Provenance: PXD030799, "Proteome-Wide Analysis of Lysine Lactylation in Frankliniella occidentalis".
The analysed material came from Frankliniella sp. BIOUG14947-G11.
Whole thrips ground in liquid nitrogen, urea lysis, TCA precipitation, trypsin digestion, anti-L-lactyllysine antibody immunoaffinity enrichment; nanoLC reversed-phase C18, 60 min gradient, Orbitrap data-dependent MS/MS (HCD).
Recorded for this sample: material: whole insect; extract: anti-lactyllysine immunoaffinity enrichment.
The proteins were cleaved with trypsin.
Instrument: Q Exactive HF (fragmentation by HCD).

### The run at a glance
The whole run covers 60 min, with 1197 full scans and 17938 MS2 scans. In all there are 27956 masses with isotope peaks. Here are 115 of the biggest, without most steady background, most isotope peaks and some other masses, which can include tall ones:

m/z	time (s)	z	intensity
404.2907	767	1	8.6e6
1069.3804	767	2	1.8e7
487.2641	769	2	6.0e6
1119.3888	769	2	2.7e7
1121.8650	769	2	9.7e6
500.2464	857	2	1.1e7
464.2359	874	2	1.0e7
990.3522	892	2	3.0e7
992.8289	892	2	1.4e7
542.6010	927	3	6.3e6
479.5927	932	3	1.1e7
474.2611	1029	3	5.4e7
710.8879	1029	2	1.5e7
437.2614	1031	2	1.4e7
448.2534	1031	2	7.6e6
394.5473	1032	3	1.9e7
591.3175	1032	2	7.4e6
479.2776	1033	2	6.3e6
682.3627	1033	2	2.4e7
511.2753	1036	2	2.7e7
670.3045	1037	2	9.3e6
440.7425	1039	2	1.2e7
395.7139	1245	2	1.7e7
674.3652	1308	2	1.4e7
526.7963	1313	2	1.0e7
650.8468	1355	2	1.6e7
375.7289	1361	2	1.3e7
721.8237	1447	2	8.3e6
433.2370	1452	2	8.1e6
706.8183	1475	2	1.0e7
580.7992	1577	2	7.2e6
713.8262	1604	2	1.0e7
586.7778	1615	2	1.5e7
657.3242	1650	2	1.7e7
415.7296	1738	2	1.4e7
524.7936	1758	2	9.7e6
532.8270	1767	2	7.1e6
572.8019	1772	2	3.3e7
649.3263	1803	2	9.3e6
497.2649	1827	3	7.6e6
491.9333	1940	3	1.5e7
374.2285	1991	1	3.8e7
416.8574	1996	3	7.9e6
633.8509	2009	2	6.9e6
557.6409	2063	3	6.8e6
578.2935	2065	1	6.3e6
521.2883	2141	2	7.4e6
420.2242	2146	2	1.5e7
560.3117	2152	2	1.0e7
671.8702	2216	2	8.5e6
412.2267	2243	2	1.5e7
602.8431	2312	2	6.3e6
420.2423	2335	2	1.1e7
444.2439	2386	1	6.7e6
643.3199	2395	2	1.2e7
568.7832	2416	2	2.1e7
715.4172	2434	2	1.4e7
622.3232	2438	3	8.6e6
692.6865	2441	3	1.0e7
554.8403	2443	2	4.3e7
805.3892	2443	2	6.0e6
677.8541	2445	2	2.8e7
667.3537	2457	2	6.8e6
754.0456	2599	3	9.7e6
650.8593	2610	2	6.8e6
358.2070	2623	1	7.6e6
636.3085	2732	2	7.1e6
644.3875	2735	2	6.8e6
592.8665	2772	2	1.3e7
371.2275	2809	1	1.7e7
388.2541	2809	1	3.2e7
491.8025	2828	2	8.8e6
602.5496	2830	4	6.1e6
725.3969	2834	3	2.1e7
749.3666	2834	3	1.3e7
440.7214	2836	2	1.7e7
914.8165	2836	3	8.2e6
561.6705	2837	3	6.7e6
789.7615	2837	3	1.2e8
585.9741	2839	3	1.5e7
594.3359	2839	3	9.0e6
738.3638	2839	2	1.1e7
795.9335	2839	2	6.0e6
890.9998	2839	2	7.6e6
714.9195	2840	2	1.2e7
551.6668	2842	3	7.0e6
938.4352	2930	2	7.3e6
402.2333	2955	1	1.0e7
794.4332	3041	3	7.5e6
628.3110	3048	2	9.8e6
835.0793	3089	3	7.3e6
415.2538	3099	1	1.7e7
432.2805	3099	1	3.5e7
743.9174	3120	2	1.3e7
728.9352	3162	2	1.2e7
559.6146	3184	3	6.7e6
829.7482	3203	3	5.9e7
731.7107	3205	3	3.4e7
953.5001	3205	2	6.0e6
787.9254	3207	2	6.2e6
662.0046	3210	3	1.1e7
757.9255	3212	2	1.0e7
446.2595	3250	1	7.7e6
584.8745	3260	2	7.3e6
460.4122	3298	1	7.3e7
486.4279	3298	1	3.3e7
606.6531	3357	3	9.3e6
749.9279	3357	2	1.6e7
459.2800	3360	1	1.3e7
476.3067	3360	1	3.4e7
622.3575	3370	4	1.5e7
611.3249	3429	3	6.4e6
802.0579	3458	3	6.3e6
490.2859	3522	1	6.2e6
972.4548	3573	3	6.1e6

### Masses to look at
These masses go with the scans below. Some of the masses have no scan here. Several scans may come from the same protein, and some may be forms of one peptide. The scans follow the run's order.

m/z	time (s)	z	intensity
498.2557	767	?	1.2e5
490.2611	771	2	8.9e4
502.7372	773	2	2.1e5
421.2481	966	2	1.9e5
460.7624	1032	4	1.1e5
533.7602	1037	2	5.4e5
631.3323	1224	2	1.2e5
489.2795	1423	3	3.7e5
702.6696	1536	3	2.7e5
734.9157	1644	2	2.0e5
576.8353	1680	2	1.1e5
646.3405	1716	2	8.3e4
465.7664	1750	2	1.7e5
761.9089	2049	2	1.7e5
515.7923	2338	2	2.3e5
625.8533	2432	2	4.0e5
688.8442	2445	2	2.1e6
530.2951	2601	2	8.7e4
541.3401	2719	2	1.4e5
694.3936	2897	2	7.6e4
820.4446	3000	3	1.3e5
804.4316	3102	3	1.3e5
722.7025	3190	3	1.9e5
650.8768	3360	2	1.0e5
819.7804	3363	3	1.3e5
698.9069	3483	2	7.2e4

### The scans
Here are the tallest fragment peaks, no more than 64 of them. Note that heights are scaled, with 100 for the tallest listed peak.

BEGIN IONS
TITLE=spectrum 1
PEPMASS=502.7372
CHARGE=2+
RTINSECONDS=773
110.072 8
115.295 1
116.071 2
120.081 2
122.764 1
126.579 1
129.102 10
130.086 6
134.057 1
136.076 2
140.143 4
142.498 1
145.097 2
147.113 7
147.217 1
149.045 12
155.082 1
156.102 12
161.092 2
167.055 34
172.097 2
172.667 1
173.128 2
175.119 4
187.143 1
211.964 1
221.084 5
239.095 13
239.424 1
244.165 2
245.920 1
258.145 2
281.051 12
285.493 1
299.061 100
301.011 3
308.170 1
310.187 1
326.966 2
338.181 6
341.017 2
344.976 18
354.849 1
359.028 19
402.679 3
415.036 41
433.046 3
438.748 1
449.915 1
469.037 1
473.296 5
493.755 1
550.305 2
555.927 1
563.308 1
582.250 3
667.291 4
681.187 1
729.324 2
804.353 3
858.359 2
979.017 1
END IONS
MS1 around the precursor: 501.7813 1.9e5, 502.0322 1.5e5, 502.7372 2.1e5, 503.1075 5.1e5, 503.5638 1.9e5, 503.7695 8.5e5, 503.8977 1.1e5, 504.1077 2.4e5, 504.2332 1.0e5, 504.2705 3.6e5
Peak identities: y1 +K 147.113, y5 667.291, y6 +H 804.353, y6 2+ 402.679, b2 +K[Lactyl]H 338.181, b4 +ED 582.250, b5 +F 729.324, b6 +E 858.359, y1-H2O 129.102, y1-NH3 130.086, y2-H2O 258.145, a1 173.128, a2 310.187, imm. H 110.072, imm. F 120.081
Putative peptide: K[Lactyl]HEDFEK
Confidence in the match: low, 40%

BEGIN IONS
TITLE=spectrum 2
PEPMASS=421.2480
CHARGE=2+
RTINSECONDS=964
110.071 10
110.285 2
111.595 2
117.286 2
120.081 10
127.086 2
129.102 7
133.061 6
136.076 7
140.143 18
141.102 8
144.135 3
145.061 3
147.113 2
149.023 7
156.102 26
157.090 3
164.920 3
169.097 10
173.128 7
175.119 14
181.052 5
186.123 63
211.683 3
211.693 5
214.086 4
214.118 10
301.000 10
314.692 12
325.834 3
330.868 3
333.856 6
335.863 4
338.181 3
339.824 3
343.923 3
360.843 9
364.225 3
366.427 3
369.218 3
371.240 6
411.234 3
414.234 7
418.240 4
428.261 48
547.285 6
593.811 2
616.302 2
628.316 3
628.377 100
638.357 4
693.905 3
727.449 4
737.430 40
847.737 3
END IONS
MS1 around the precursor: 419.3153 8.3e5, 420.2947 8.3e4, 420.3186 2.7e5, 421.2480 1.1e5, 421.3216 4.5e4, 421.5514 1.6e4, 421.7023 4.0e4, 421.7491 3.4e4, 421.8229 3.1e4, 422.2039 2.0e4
Peak identities: y1 +R 175.119, y3 +PV 371.240, y4 +G 428.261, y5 +K[Lactyl] 628.377, y5 2+ 314.692, y6 +V 727.449, y6 2+ 364.225, b2 +NV 214.118, b3 +K[Lactyl] 414.234, y4-NH3 411.234, a2 186.123
Putative peptide: NVK[Lactyl]GPVR
Confidence in the match: high, 90%

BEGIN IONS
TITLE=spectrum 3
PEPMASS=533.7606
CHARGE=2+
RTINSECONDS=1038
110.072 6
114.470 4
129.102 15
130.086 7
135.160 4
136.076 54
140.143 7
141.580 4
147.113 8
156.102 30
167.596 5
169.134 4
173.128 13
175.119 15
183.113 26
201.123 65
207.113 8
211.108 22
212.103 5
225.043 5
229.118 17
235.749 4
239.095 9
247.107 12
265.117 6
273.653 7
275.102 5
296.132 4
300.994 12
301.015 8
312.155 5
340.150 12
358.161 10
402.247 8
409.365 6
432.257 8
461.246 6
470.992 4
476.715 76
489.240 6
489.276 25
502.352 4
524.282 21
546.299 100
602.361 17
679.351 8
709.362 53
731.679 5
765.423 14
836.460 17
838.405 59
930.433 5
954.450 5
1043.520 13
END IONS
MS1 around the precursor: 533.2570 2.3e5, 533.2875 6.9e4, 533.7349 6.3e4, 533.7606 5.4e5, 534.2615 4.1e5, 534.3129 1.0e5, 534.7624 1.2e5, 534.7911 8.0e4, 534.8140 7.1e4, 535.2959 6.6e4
Peak identities: y1 +R 175.119, y3 +GK[Lactyl] 432.257, y4 +G 489.276, y5 +G 546.299, y5 2+ 273.653, y6 +Y 709.362, y7 +E 838.405, b2 +EV 229.118, b3 +E 358.161, b2-H2O 211.108, b3-H2O 340.150, a2 201.123, imm. Y 136.076
Putative peptide: EVEYGGGK[Lactyl]R
Confidence in the match: high, 90%

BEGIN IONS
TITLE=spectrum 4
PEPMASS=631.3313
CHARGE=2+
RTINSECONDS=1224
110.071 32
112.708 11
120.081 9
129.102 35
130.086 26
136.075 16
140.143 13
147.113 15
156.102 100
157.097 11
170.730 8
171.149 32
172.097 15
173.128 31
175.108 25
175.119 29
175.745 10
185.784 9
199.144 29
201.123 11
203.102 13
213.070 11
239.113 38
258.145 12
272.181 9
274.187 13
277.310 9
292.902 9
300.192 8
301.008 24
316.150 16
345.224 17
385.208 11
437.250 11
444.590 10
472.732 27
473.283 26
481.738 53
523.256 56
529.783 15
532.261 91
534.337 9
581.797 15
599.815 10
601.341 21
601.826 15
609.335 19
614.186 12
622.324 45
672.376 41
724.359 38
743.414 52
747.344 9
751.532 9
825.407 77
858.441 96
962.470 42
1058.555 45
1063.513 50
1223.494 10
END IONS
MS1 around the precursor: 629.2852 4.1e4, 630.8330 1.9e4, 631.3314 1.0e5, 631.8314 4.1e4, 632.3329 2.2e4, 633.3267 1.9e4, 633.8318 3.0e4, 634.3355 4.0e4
Peak identities: y1 +R 175.119, y4 +FK[Lactyl]S 609.335, y5 +D 724.359, y6 +T 825.407, y7 +H 962.470, y7 2+ 481.738, y8 +T 1063.513, y8 2+ 532.261, y9 2+ +V 581.797, b2 +VV 199.144, b3 +T 300.192, b4 +H 437.250, y7-H2O 2+ 472.732, y8-H2O 2+ 523.256, a2 171.149, prec-H2O 2+ 622.324, VT-CO internal 173.128, VT internal 201.123, TH internal 239.113, imm. H 110.071, imm. F 120.081
Putative peptide: VVTHTDFK[Lactyl]SR
Confidence in the match: high, 90%

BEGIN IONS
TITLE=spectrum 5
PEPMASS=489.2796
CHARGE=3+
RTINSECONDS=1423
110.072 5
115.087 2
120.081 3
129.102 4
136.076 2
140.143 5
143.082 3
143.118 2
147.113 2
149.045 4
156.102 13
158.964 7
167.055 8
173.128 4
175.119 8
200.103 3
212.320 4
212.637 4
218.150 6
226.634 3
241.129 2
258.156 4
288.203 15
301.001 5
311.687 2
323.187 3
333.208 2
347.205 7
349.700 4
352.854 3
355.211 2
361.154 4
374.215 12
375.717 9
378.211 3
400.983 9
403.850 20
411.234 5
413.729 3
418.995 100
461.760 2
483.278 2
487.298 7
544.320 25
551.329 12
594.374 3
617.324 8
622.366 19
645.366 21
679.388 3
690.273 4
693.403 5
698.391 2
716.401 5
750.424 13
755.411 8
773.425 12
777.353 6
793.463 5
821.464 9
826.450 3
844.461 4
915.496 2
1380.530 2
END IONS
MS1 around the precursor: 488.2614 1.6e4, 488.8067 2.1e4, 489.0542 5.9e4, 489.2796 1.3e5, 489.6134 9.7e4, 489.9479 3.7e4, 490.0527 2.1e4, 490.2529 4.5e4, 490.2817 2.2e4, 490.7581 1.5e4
Peak identities: y1 +R 175.119, y3 +AQ 374.215, y4 +L 487.298, y5 +G 544.320, y6 +T 645.366, y6 2+ 323.187, y7 +A 716.401, y8 +G 773.425, y9 +A 844.461, y10 +A 915.496, b2 +TR 258.156, b3 +P 355.211, b4 2+ +P 226.634, b5 +V 551.329, b6 +A 622.366, b6 2+ 311.687, b7 +A 693.403, b7 2+ 347.205, b8 +G 750.424, b8 2+ 375.717, b9 +A 821.464, b9 2+ 411.234, b10 2+ +T 461.760, y7-H2O 698.391, y7-H2O 2+ 349.700, y8-H2O 755.411, y8-H2O 2+ 378.211, y9-H2O 826.450, y9-H2O 2+ 413.729, b2-NH3 241.129, a6 594.374, a9 793.463, prec-H2O 3+ 483.278, AA-CO internal 115.087, AA internal 143.082, AQ internal 200.103
Putative peptide: TRPPVAAGATGLAQR
Confidence in the match: very high, 99%

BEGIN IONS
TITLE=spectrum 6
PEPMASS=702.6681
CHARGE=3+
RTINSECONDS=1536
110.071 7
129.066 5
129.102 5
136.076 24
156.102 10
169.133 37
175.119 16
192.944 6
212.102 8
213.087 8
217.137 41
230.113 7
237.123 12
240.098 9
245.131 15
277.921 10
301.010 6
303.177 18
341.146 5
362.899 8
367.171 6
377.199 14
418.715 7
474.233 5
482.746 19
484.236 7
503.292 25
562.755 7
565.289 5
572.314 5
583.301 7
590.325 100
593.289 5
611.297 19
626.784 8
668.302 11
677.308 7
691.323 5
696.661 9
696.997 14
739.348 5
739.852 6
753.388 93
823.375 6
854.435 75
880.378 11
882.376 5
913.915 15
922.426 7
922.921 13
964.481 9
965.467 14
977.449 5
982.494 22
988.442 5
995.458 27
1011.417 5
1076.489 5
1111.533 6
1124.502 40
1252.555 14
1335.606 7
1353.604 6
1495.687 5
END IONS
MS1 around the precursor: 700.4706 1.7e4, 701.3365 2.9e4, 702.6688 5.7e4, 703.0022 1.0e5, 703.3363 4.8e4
Peak identities: y1 +R 175.119, y2 +Q 303.177, y3 +K[Lactyl] 503.292, y4 +S 590.325, y5 +Y 753.388, y5 2+ 377.199, y6 +T 854.435, y7 +Q 982.494, y8 +E 1111.533, y12 1495.687, b2 +LM 245.131, b4 +QT 474.233, b5 +H 611.297, b7 +PD 823.375, b9 +TA 995.458, b10 +E 1124.502, b10 2+ 562.755, b11 +Q 1252.555, b11 2+ 626.784, b12 +T 1353.604, b12 2+ 677.308, y4-H2O 572.314, y6-H2O 2+ 418.715, y7-H2O 964.481, y7-NH3 965.467, y7-H2O 2+ 482.746, y12-H2O 2+ 739.348, y15-H2O 2+ 922.426, y15-NH3 2+ 922.921, y16-NH3 2+ 988.442, b5-H2O 593.289, b6-NH3 691.323, b9-H2O 977.449, b12-H2O 1335.606, b12-H2O 2+ 668.302, a2 217.137, a5 583.301, prec-H2O 3+ 696.661, prec-NH3 3+ 696.997, QT-H2O internal 212.102, PD internal 213.087, QT internal 230.113, QTH internal 367.171, imm. H 110.071, imm. Y 136.076, y12-H2O 2+ 13C 739.852
Putative peptide: LMQTHPDTAEQTYSK[Lactyl]QR
Confidence in the match: high, 90%

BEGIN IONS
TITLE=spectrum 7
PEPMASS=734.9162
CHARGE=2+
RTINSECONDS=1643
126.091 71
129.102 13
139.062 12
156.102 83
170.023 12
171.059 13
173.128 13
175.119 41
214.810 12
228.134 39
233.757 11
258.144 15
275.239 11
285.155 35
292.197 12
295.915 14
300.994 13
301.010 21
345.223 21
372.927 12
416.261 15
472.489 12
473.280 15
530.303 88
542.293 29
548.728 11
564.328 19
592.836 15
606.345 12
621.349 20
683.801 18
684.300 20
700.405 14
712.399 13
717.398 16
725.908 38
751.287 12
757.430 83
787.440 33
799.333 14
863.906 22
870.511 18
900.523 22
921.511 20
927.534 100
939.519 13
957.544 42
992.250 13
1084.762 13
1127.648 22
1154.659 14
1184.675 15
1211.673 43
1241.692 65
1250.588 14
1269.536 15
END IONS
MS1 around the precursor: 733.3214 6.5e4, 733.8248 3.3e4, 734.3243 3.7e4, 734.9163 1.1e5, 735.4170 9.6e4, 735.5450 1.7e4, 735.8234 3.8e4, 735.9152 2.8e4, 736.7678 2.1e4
Peak identities: no assignments
Putative peptide: not identified

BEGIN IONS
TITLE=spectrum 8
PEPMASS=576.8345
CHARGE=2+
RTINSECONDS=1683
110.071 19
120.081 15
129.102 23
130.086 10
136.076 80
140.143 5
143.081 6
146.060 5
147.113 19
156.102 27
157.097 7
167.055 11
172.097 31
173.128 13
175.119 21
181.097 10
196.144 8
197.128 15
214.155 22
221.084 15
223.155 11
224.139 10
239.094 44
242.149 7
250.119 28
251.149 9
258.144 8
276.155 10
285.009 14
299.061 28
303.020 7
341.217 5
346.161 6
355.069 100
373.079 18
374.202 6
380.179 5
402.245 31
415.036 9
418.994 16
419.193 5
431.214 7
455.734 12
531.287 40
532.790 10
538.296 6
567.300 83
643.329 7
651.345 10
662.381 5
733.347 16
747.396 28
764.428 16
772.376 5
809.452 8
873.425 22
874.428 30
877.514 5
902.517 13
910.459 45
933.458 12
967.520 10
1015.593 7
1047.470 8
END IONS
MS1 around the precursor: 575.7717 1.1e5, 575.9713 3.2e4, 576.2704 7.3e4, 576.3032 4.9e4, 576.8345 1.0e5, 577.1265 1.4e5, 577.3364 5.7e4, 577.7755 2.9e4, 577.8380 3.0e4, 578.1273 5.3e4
Peak identities: y1 +K 147.113, y2 +E 276.155, y7 902.517, y8 +L 1015.593, b2 +HL 251.149, b5 +K[Lactyl]EA 651.345, b6 +L 764.428, b7 +I 877.514, y1-H2O 129.102, y1-NH3 130.086, y2-H2O 258.144, b6-NH3 747.396, b6-NH3 2+ 374.202, a2 223.155, imm. H 110.071
Putative peptide: HLK[Lactyl]EALIEK
Confidence in the match: low, 40%

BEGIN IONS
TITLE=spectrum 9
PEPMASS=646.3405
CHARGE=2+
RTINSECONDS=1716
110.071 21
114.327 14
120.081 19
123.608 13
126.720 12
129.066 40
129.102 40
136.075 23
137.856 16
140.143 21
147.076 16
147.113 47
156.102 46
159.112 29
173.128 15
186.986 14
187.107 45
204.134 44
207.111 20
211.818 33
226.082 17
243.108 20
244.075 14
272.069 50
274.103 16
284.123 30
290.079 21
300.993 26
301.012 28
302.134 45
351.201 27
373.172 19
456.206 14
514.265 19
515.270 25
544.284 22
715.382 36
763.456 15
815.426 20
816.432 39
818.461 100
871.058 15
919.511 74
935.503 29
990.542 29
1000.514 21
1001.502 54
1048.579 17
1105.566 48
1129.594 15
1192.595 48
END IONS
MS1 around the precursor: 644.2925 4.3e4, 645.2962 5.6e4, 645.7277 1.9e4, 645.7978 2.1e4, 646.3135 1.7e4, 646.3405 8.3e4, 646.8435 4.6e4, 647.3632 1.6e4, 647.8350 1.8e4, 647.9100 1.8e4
Peak identities: y1 +K 147.113, y7 818.461, y8 +T 919.511, y9 +A 990.542, y10 +D 1105.566, y11 +S 1192.595, b2 +VS 187.107, b3 +D 302.134, b4 +A 373.172, y1-H2O 129.102, y10-H2O 2+ 544.284, b3-H2O 284.123, b5-H2O 456.206, a2 159.112, SDA internal 274.103
Putative peptide: VSDATGSLK[Lactyl]VDK
Confidence in the match: high, 85%

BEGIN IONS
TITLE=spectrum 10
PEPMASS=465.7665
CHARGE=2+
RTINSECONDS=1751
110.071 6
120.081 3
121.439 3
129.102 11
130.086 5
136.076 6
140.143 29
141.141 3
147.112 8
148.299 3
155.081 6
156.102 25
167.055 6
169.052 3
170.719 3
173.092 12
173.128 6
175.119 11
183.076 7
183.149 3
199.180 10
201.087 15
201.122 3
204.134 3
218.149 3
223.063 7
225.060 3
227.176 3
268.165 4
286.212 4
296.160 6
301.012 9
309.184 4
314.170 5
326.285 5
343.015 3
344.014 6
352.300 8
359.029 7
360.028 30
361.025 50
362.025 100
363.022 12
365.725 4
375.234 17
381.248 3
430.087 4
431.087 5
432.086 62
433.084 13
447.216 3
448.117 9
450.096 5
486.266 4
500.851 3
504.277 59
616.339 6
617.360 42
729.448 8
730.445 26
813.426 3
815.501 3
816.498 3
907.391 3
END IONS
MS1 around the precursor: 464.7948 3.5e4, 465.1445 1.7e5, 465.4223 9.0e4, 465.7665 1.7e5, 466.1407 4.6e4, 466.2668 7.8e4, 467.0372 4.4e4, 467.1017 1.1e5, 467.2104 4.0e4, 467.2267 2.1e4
Peak identities: y1 +R 175.119, y2 +K[Lactyl] 375.234, y3 +E 504.277, y4 +I 617.360, y4 2+ 309.184, y5 +L 730.445, y5 2+ 365.725, b2 +EA 201.087, b3 +L 314.170, y3-H2O 486.266, b2-H2O 183.076, b3-H2O 296.160, a2 173.092
Putative peptide: EALIEK[Lactyl]R
Confidence in the match: high, 90%

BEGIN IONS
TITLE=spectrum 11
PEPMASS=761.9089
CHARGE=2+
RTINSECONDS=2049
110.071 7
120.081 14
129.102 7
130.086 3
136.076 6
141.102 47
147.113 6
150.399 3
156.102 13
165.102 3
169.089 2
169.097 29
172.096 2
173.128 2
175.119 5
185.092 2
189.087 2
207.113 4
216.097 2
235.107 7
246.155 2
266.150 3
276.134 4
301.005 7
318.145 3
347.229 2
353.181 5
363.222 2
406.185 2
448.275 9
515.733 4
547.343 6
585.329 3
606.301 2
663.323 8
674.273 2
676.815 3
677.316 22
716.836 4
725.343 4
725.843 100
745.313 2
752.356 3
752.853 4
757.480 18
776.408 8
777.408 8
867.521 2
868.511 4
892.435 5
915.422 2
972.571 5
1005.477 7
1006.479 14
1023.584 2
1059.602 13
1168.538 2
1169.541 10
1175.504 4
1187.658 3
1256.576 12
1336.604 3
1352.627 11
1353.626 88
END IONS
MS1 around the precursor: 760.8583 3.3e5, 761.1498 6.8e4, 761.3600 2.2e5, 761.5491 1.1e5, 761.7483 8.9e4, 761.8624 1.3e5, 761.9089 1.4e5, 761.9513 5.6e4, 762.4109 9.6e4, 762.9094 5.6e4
Peak identities: y1 +K 147.113, y2 +K[Lactyl] 347.229, y3 +T 448.275, y4 +V 547.343, y6 +PI 757.480, y8 +SQ 972.571, y9 +S 1059.602, y10 +Q 1187.658, b2 +TS 189.087, y1-H2O 129.102, y1-NH3 130.086, y7-H2O 867.521, y7-NH3 868.511, y10-H2O 2+ 585.329, b3-H2O 318.145, imm. F 120.081
Putative peptide: TSFQSSQPIVTK[Lactyl]K
Confidence in the match: high, 90%

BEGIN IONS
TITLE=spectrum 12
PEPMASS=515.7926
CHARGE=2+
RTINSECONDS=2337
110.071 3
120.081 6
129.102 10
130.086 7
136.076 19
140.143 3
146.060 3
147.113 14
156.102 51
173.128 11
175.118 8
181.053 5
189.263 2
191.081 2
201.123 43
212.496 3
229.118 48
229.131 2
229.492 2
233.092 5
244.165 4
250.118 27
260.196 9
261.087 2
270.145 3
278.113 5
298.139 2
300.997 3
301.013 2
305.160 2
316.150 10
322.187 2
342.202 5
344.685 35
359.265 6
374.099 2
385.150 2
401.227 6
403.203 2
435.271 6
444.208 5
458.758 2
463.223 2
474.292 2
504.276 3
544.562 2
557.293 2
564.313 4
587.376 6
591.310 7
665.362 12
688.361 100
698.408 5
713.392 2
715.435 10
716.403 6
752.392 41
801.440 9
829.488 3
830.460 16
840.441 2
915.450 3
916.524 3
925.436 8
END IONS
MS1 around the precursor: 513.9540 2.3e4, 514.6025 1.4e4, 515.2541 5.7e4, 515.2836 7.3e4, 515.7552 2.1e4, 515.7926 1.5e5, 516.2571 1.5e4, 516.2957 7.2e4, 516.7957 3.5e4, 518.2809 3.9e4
Peak identities: y1 +K 147.113, y2 +L 260.196, y3 +V 359.265, y4 +D 474.292, y5 +L 587.376, y6 +Q 715.435, y7 +D 830.460, b2 +K[Lactyl]D 316.150, b3 +Q 444.208, b4 +L 557.293, y1-H2O 129.102, y1-NH3 130.086, y6-NH3 698.408, b2-H2O 298.139, b4-H2O 2+ 270.145, a1 173.128
Putative peptide: K[Lactyl]DQLDVLK
Confidence in the match: high, 90%

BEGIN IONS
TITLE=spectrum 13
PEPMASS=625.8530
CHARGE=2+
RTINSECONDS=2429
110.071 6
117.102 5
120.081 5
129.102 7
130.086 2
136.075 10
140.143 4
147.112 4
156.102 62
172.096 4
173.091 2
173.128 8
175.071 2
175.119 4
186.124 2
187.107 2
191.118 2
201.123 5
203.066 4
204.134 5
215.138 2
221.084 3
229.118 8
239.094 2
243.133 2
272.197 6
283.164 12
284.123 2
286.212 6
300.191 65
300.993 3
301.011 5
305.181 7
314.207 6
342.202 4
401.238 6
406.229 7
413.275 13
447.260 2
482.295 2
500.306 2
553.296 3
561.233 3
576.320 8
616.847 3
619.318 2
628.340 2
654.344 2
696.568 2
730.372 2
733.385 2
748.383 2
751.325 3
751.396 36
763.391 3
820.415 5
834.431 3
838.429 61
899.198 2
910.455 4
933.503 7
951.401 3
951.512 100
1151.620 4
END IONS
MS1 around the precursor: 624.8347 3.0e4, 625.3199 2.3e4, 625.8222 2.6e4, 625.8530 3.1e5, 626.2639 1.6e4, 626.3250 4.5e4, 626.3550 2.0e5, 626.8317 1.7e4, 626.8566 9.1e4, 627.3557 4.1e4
Peak identities: y1 +K 147.112, y2 +G 204.134, y3 +T 305.181, y4 +T 406.229, y5 +F 553.296, y6 +T 654.344, y7 +P 751.396, y8 +S 838.429, y9 +L 951.512, y10 +K[Lactyl] 1151.620, y10 2+ 576.320, b2 +VK[Lactyl] 300.191, b3 +L 413.275, b4 +S 500.306, y1-H2O 129.102, y1-NH3 130.086, y2-H2O 186.124, y2-NH3 187.107, y7-H2O 733.385, y8-H2O 820.415, y9-H2O 933.503, b2-NH3 283.164, b4-H2O 482.295, a2 272.197, prec-H2O 2+ 616.847, LS-CO internal 173.128, LS internal 201.123, K[Lactyl]L-CO internal 286.212, K[Lactyl]L internal 314.207, K[Lactyl]LS internal 401.238, imm. F 120.081
Putative peptide: VK[Lactyl]LSPTFTTGK
Confidence in the match: high, 90%

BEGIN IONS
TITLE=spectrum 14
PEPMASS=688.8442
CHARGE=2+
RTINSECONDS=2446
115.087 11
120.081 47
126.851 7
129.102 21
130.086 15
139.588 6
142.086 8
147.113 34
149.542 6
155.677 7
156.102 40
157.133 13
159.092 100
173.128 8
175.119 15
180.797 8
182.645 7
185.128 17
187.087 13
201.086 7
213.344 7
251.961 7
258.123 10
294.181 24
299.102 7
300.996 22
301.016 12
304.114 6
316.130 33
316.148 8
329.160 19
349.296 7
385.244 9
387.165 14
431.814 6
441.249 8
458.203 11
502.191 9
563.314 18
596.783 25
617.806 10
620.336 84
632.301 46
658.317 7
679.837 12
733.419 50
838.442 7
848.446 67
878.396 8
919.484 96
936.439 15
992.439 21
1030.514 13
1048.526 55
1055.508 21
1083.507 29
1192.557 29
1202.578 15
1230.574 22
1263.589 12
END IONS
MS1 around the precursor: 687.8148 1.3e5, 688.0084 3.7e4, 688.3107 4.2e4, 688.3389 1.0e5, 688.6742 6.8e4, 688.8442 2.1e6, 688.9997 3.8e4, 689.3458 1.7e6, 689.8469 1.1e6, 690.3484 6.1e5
Peak identities: y1 +R 175.119, y4 +TSK[Lactyl] 563.314, y5 +G 620.336, y6 +L 733.419, y7 +D 848.446, y8 +A 919.484, y9 +E 1048.526, y10 2+ +W 617.806, b3 +AAW 329.160, b4 +E 458.203, b11 1202.578, y9-H2O 1030.514, a2 115.087, prec-H2O 2+ 679.837, EA internal 201.086, AW internal 258.123, WE internal 316.130, AWE internal 387.165, WEAD internal 502.191, imm. W 159.092
Putative peptide: AAWEADLGTSK[Lactyl]R
Confidence in the match: high, 90%

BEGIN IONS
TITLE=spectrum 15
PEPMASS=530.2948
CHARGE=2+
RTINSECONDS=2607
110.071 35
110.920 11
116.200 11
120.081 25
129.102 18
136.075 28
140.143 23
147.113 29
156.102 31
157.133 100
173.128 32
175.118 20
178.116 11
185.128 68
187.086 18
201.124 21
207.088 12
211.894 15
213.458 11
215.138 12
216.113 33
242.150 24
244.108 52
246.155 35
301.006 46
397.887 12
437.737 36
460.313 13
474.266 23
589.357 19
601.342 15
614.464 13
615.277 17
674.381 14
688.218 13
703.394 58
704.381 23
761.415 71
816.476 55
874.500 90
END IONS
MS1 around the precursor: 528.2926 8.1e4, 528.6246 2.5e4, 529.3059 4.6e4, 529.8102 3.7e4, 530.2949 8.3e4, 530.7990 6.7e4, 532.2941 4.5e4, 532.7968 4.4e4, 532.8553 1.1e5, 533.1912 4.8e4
Peak identities: y1 +K 147.113, y3 +K[Lactyl]L 460.313, y4 +E 589.357, y5 +N 703.394, y6 +I 816.476, b2 +GW 244.108, y1-H2O 129.102, a2 216.113
Putative peptide: GWINEK[Lactyl]LK
Confidence in the match: high, 90%

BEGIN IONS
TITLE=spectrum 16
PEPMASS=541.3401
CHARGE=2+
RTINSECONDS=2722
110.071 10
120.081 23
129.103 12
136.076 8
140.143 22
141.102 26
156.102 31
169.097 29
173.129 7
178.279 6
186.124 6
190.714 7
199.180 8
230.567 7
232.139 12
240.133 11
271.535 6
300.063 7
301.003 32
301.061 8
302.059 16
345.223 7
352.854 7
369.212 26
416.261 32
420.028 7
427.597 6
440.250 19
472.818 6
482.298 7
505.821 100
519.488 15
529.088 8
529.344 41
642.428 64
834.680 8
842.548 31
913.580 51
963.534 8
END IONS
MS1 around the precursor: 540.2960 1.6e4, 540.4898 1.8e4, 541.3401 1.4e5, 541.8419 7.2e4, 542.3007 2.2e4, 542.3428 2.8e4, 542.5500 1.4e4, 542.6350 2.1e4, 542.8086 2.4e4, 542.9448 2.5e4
Peak identities: y2 +GR 232.139, y3 +L 345.223, y4 +A 416.261, y5 +I 529.344, y6 +L 642.428, y7 +K[Lactyl] 842.548, y8 +A 913.580, y9 2+ +P 505.821, b2 +AP 169.097, b3 +A 240.133, b4 +K[Lactyl] 440.250, a2 141.102, PAK[Lactyl] internal 369.212, PAK[Lactyl]L internal 482.298
Putative peptide: APAK[Lactyl]LIALGR
Confidence in the match: high, 90%

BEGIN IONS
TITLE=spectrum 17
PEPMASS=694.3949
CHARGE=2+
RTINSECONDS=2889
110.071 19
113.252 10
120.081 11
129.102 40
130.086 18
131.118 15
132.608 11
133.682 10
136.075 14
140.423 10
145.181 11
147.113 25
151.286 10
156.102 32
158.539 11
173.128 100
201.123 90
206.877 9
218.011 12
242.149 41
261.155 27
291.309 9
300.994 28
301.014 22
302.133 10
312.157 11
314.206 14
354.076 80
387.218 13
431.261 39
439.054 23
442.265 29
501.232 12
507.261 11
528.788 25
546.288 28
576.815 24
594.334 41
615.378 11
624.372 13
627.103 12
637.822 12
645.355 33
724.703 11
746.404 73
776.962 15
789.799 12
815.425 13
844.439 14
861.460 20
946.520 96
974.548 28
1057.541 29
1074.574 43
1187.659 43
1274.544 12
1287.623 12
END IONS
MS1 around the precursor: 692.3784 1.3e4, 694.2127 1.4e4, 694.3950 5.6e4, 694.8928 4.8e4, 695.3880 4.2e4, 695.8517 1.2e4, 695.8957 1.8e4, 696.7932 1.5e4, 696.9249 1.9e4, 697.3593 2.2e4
Peak identities: y1 +K 147.113, y2 +N 261.155, y4 +GL 431.261, y5 +D 546.288, y6 +V 645.355, y7 +T 746.404, y8 +K[Lactyl] 946.520, y9 +Q 1074.574, y10 +L 1187.659, y10 2+ 594.334, b2 +SI 201.123, b3 +L 314.206, b4 +Q 442.265, y1-H2O 129.102, y1-NH3 130.086, y9-NH3 1057.541, y9-H2O 2+ 528.788, b5-H2O 624.372, a2 173.128, LQ internal 242.149
Putative peptide: SILQK[Lactyl]TVDGLNK
Confidence in the match: high, 90%

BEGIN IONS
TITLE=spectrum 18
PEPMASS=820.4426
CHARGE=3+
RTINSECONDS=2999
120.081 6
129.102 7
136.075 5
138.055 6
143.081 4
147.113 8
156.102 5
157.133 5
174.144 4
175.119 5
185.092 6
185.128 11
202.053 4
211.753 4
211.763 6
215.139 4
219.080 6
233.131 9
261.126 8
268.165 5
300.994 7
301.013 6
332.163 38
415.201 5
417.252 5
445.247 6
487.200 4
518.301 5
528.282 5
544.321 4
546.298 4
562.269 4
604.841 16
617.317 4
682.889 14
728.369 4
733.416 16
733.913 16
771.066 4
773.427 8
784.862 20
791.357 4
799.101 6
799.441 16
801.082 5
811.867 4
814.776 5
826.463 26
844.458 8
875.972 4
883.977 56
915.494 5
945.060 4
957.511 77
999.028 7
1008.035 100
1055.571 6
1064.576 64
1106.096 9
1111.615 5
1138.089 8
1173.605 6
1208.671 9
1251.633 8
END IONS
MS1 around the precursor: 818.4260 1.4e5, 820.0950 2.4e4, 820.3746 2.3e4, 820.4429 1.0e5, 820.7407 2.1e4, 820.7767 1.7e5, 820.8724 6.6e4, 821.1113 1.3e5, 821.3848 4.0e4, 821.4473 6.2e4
Against scan 5, the neutral mass is about 993.49 Da heavier. The peaks in common include that scan's y1, y5, y8, y9 and y10. Moved by the same mass: that scan's b2 to 1251.633 (b10 here).
Peak identities: y1 +R 175.119, y5 544.321, y8 +GAT 773.427, y9 +A 844.458, y10 +A 915.494, y12 +PV 1111.615, y13 +P 1208.671, y13 2+ 604.841, y14 2+ +R 682.889, y15 2+ +T 733.416, y16 2+ +K[Carboxymethyl] 826.463, y17 2+ +D 883.977, y18 2+ +F 957.511, y19 2+ +T 1008.035, y20 2+ +L 1064.576, y21 2+ +M[Oxidation] 1138.089, y22 2+ +A 1173.605, b2 +IA 185.128, b3 +M[Oxidation] 332.163, b4 +L 445.247, b5 +T 546.298, b10 1251.633, y19-H2O 2+ 999.028, y20-H2O 2+ 1055.571, y21-CH4SO 2+ 1106.096, b3-CH4SO 268.165, b5-H2O 528.282, b10-H2O 2+ 617.317, a2 157.133, a4 417.252, a5 518.301, prec-CH4SO 3+ 799.101, AA internal 143.081, LT internal 215.139, AM[Oxidation] internal 219.080, M[Oxidation]L-CO internal 233.131, M[Oxidation]L internal 261.126, imm. F 120.081, y15 2+ 13C 733.913, prec-CH4SO 3+ 13C 799.441
Putative peptide: IAM[Oxidation]LTFDK[Carboxymethyl]TRPPVAAGATGLAQR
Confidence in the match: moderate, 75%

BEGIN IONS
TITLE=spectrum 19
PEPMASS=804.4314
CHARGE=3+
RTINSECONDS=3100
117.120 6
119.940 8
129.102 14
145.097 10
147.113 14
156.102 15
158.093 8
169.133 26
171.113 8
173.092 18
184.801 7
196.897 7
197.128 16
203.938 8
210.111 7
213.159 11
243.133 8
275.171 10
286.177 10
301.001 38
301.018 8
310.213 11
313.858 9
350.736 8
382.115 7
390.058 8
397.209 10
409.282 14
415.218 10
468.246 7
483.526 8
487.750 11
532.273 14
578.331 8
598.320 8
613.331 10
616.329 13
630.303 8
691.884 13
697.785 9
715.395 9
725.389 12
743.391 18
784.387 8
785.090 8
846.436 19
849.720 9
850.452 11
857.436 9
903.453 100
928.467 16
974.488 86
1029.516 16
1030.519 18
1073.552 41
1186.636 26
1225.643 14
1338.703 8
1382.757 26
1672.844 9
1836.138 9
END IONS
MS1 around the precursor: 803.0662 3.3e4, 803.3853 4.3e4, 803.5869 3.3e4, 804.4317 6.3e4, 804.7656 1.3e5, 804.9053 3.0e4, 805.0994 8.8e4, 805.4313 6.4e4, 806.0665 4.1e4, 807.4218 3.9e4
Peak identities: y1 +K 147.113, y2 +Q 275.171, y4 +EQ 532.273, y6 +NK[Lactyl] 846.436, y7 +G 903.453, y8 +A 974.488, y8 2+ 487.750, y9 +V 1073.552, y10 +L 1186.636, y12 +PV 1382.757, y12 2+ 691.884, b2 +TA 173.092, b3 +I 286.177, b4 +E 415.218, b7 +ASG 630.303, b8 +L 743.391, b10 +GQ 928.467, b11 +T 1029.516, b13 +PV 1225.643, b14 +L 1338.703, y1-H2O 129.102, b4-H2O 397.209, b5-H2O 468.246, b8-H2O 725.389, a2 145.097, a8 715.395, PV-CO internal 169.133, GL internal 171.113, PV internal 197.128, VL internal 213.159, IE internal 243.133, PVL internal 310.213, PVLV internal 409.282, b11 13C 1030.519
Putative peptide: TAIEASGLGQTPVLVAGNK[Lactyl]EQQK
Confidence in the match: high, 90%

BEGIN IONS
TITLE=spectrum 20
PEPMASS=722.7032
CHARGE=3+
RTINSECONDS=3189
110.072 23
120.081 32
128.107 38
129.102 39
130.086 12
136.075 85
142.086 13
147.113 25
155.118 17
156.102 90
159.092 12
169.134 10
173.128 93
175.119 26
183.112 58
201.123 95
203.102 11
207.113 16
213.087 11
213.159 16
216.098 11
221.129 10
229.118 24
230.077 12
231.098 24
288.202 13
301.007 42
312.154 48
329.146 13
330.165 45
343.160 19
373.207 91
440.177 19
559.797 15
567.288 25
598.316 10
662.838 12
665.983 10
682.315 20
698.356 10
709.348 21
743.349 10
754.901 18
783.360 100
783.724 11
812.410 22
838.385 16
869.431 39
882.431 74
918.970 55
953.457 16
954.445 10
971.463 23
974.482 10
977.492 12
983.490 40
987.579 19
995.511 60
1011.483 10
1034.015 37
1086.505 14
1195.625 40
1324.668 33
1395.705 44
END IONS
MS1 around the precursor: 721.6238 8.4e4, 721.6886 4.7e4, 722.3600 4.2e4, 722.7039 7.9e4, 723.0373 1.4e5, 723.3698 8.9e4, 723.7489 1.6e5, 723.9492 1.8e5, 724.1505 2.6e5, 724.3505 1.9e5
Peak identities: y1 +K 147.113, y3 +PE 373.207, y5 +GH 567.288, y6 +D 682.315, y7 +T 783.360, y8 +V 882.431, y9 +L 995.511, y10 +K[Lactyl] 1195.625, y10 2+ 598.316, y11 +E 1324.668, y11 2+ 662.838, y12 +A 1395.705, y12 2+ 698.356, y13 2+ +L 754.901, y14 2+ +D 812.410, y15 2+ +N 869.431, y16 2+ +V 918.970, y17 2+ +E 983.490, y18 2+ +T 1034.015, b2 +VT 201.123, b3 +E 330.165, b9 971.463, y1-H2O 129.102, y1-NH3 130.086, y9-H2O 977.492, y17-H2O 2+ 974.482, b2-H2O 183.112, b3-H2O 312.154, b9-H2O 953.457, b9-NH3 954.445, a2 173.128, TE-CO internal 203.102, TE-H2O internal 213.087, LV internal 213.159, EV internal 229.118, ND internal 230.077, TE internal 231.098, VND internal 329.146, EVN internal 343.160, imm. H 110.072
Putative peptide: VTEVNDLAEK[Lactyl]LVTDGHPEK
Confidence in the match: high, 90%

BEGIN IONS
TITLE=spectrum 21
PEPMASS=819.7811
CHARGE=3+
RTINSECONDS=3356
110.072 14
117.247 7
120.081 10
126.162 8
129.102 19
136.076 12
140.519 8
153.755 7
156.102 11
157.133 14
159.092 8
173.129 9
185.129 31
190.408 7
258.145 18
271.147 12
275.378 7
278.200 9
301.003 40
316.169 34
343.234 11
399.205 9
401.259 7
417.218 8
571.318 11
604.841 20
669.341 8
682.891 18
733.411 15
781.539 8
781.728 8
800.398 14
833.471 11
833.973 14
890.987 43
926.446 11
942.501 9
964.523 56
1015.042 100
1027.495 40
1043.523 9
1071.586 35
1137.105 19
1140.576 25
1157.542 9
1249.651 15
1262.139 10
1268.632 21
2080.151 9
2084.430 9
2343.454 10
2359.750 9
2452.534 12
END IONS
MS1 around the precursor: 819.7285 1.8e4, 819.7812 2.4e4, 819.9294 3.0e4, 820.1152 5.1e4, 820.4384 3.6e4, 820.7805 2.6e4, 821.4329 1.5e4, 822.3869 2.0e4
Peak identities: y13 2+ 604.841, y14 2+ +R 682.891, y15 2+ +T 733.411, y16 2+ +K[Lactyl] 833.471, y17 2+ +D 890.987, y18 2+ +F 964.523, y19 2+ +T 1015.042, y20 2+ +L 1071.586, y21 2+ +M 1137.105, b2 +IA 185.129, b3 +M 316.169, b10 1249.651, a2 157.133, AMLT internal 417.218, imm. F 120.081, y16 2+ 13C 833.973
Putative peptide: IAMLTFDK[Lactyl]TRPPVAAGATGLAQR
Confidence in the match: low, 40%

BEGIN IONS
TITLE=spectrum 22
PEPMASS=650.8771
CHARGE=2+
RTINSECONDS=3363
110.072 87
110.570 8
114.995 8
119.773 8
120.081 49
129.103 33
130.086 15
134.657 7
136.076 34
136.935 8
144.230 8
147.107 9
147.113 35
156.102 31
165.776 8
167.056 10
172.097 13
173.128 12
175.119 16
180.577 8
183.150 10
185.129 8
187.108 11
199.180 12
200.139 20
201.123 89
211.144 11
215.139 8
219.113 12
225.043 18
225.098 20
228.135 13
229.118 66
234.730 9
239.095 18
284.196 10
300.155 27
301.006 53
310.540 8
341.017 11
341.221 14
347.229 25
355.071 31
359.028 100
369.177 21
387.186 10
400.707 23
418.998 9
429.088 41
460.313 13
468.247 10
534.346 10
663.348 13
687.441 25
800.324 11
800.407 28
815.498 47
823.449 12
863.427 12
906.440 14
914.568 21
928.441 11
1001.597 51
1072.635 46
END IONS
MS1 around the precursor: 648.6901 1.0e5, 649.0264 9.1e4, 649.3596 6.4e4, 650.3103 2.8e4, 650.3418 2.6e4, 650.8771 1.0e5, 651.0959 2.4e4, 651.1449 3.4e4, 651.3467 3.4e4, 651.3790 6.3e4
Peak identities: y1 +K 147.113, y2 +K[Lactyl] 347.229, y3 +I 460.313, y5 +NL 687.441, y6 +Q 815.498, y7 +V 914.568, y8 +S 1001.597, y9 +A 1072.635, b2 +DL 229.118, b3 +A 300.155, b4 +S 387.186, y1-H2O 129.103, y1-NH3 130.086, b4-H2O 369.177, b5-H2O 468.247, a2 201.123, NLI internal 341.221
Putative peptide: DLASVQNLIK[Lactyl]K
Confidence in the match: high, 90%

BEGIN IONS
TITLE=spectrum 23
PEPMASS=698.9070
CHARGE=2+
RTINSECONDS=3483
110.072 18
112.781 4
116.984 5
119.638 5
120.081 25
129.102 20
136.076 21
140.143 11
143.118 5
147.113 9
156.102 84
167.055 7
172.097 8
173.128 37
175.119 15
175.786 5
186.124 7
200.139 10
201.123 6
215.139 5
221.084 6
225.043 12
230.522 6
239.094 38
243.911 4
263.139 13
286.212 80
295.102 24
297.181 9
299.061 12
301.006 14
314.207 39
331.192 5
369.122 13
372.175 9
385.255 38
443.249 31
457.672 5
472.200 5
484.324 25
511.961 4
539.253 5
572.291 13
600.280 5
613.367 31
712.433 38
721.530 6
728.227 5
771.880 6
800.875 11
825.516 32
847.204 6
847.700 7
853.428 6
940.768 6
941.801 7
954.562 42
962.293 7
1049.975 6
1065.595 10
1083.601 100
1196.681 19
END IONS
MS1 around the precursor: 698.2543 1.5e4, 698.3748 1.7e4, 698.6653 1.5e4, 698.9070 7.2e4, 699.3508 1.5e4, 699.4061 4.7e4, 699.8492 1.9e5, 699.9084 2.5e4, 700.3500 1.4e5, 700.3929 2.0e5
Peak identities: y1 +R 175.119, y3 +PI 385.255, y4 +V 484.324, y5 +E 613.367, y6 +V 712.433, y7 +L 825.516, y8 +E 954.562, y9 +E 1083.601, y10 +L 1196.681, b2 +K[Lactyl]L 314.207, b3 +E 443.249, b4 +E 572.291, y9-H2O 1065.595, b2-NH3 297.181, a1 173.128, a2 286.212, LEE internal 372.175
Putative peptide: K[Lactyl]LEELVEVPIR
Confidence in the match: high, 90%

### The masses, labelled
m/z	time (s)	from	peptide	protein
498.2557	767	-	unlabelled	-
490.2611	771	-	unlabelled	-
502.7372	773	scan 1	K[Lactyl]HEDFEK (only a guess)	Spectrin alpha chain isoform X1 (A0A9C6U4H2), if the peptide is right
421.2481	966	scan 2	NVK[Lactyl]GPVR	Small ribosomal subunit protein eS28 (A0A6J1S2B2)
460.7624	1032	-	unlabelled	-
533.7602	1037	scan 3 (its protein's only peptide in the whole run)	EVEYGGGK[Lactyl]R	Uncharacterized protein LOC113218435 (A0A6J1TMS2) (rests on one peptide)
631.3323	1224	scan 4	VVTHTDFK[Lactyl]SR	Trifunctional purine biosynthetic protein adenosine-3 (A0A9C6U940)
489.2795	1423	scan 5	TRPPVAAGATGLAQR	Medium-chain specific acyl-CoA dehydrogenase, mitochondrial (A0A6J1SL22)
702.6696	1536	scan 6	LMQTHPDTAEQTYSK[Lactyl]QR	Spectrin alpha chain isoform X1 (A0A9C6U4H2)
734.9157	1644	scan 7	unlabelled	-
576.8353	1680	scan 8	HLK[Lactyl]EALIEK (only a guess)	Spectrin alpha chain isoform X1 (A0A9C6U4H2), if the peptide is right
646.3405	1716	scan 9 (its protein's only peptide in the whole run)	VSDATGSLK[Lactyl]VDK	Actin depolymerising venom protein gelsolin 1 (A0A6J1SN10) (rests on one peptide)
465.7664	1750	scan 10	EALIEK[Lactyl]R	Spectrin alpha chain isoform X1 (A0A9C6U4H2)
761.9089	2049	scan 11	TSFQSSQPIVTK[Lactyl]K	Uncharacterized protein LOC113205914 (A0A6J1SFV9)
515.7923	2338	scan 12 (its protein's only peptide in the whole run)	K[Lactyl]DQLDVLK	Nesprin-1 (A0AAE1I095) (rests on one peptide)
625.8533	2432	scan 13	VK[Lactyl]LSPTFTTGK	Cytochrome P450 6A1 (A0A9C6XV00)
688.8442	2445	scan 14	AAWEADLGTSK[Lactyl]R	Medium-chain specific acyl-CoA dehydrogenase, mitochondrial (A0A6J1SL22)
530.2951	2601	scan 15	GWINEK[Lactyl]LK	Spectrin alpha chain isoform X1 (A0A9C6U4H2)
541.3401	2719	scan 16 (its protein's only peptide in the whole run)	APAK[Lactyl]LIALGR	Cytochrome b5-related protein (A0A9C6X104) (rests on one peptide)
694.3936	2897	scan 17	SILQK[Lactyl]TVDGLNK	Trifunctional purine biosynthetic protein adenosine-3 (A0A9C6U940)
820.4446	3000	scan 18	IAM[Oxidation]LTFDK[Carboxymethyl]TRPPVAAGATGLAQR (uncertain)	Medium-chain specific acyl-CoA dehydrogenase, mitochondrial (A0A6J1SL22), if the peptide is right
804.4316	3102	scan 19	TAIEASGLGQTPVLVAGNK[Lactyl]EQQK	Medium-chain specific acyl-CoA dehydrogenase, mitochondrial (A0A6J1SL22)
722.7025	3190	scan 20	VTEVNDLAEK[Lactyl]LVTDGHPEK	Spectrin alpha chain isoform X1 (A0A9C6U4H2)
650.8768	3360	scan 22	DLASVQNLIK[Lactyl]K	Spectrin alpha chain isoform X1 (A0A9C6U4H2)
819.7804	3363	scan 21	IAMLTFDK[Lactyl]TRPPVAAGATGLAQR (only a guess)	Medium-chain specific acyl-CoA dehydrogenase, mitochondrial (A0A6J1SL22), if the peptide is right
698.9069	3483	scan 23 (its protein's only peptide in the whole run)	K[Lactyl]LEELVEVPIR	Adenylosuccinate synthetase (A0A9C6UDX2) (rests on one peptide)

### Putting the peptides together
- Scans 4 and 17: 2 peptides of Trifunctional purine biosynthetic protein adenosine-3 (LOC113209951, A0A9C6U940, Frankliniella occidentalis). These scans cover residues 257-268 and 870-879 of its 1017 residues.
- Scans 5, 14 and 19: 3 peptides of Medium-chain specific acyl-CoA dehydrogenase, mitochondrial (LOC113208598, A0A6J1SL22, Frankliniella occidentalis). These scans cover residues 123-145, 282-296 and 342-353 of its 425 residues. Scans 18 and 21 may belong here too.
- Scans 6, 10, 15, 20 and 22: 5 peptides of Spectrin alpha chain isoform X1 (LOC113212330, A0A9C6U4H2, Frankliniella occidentalis). These scans cover residues 209-227, 591-598, 1247-1263, 1501-1507 and 1652-1662 of its 2438 residues. Scans 1 and 8 may belong here too.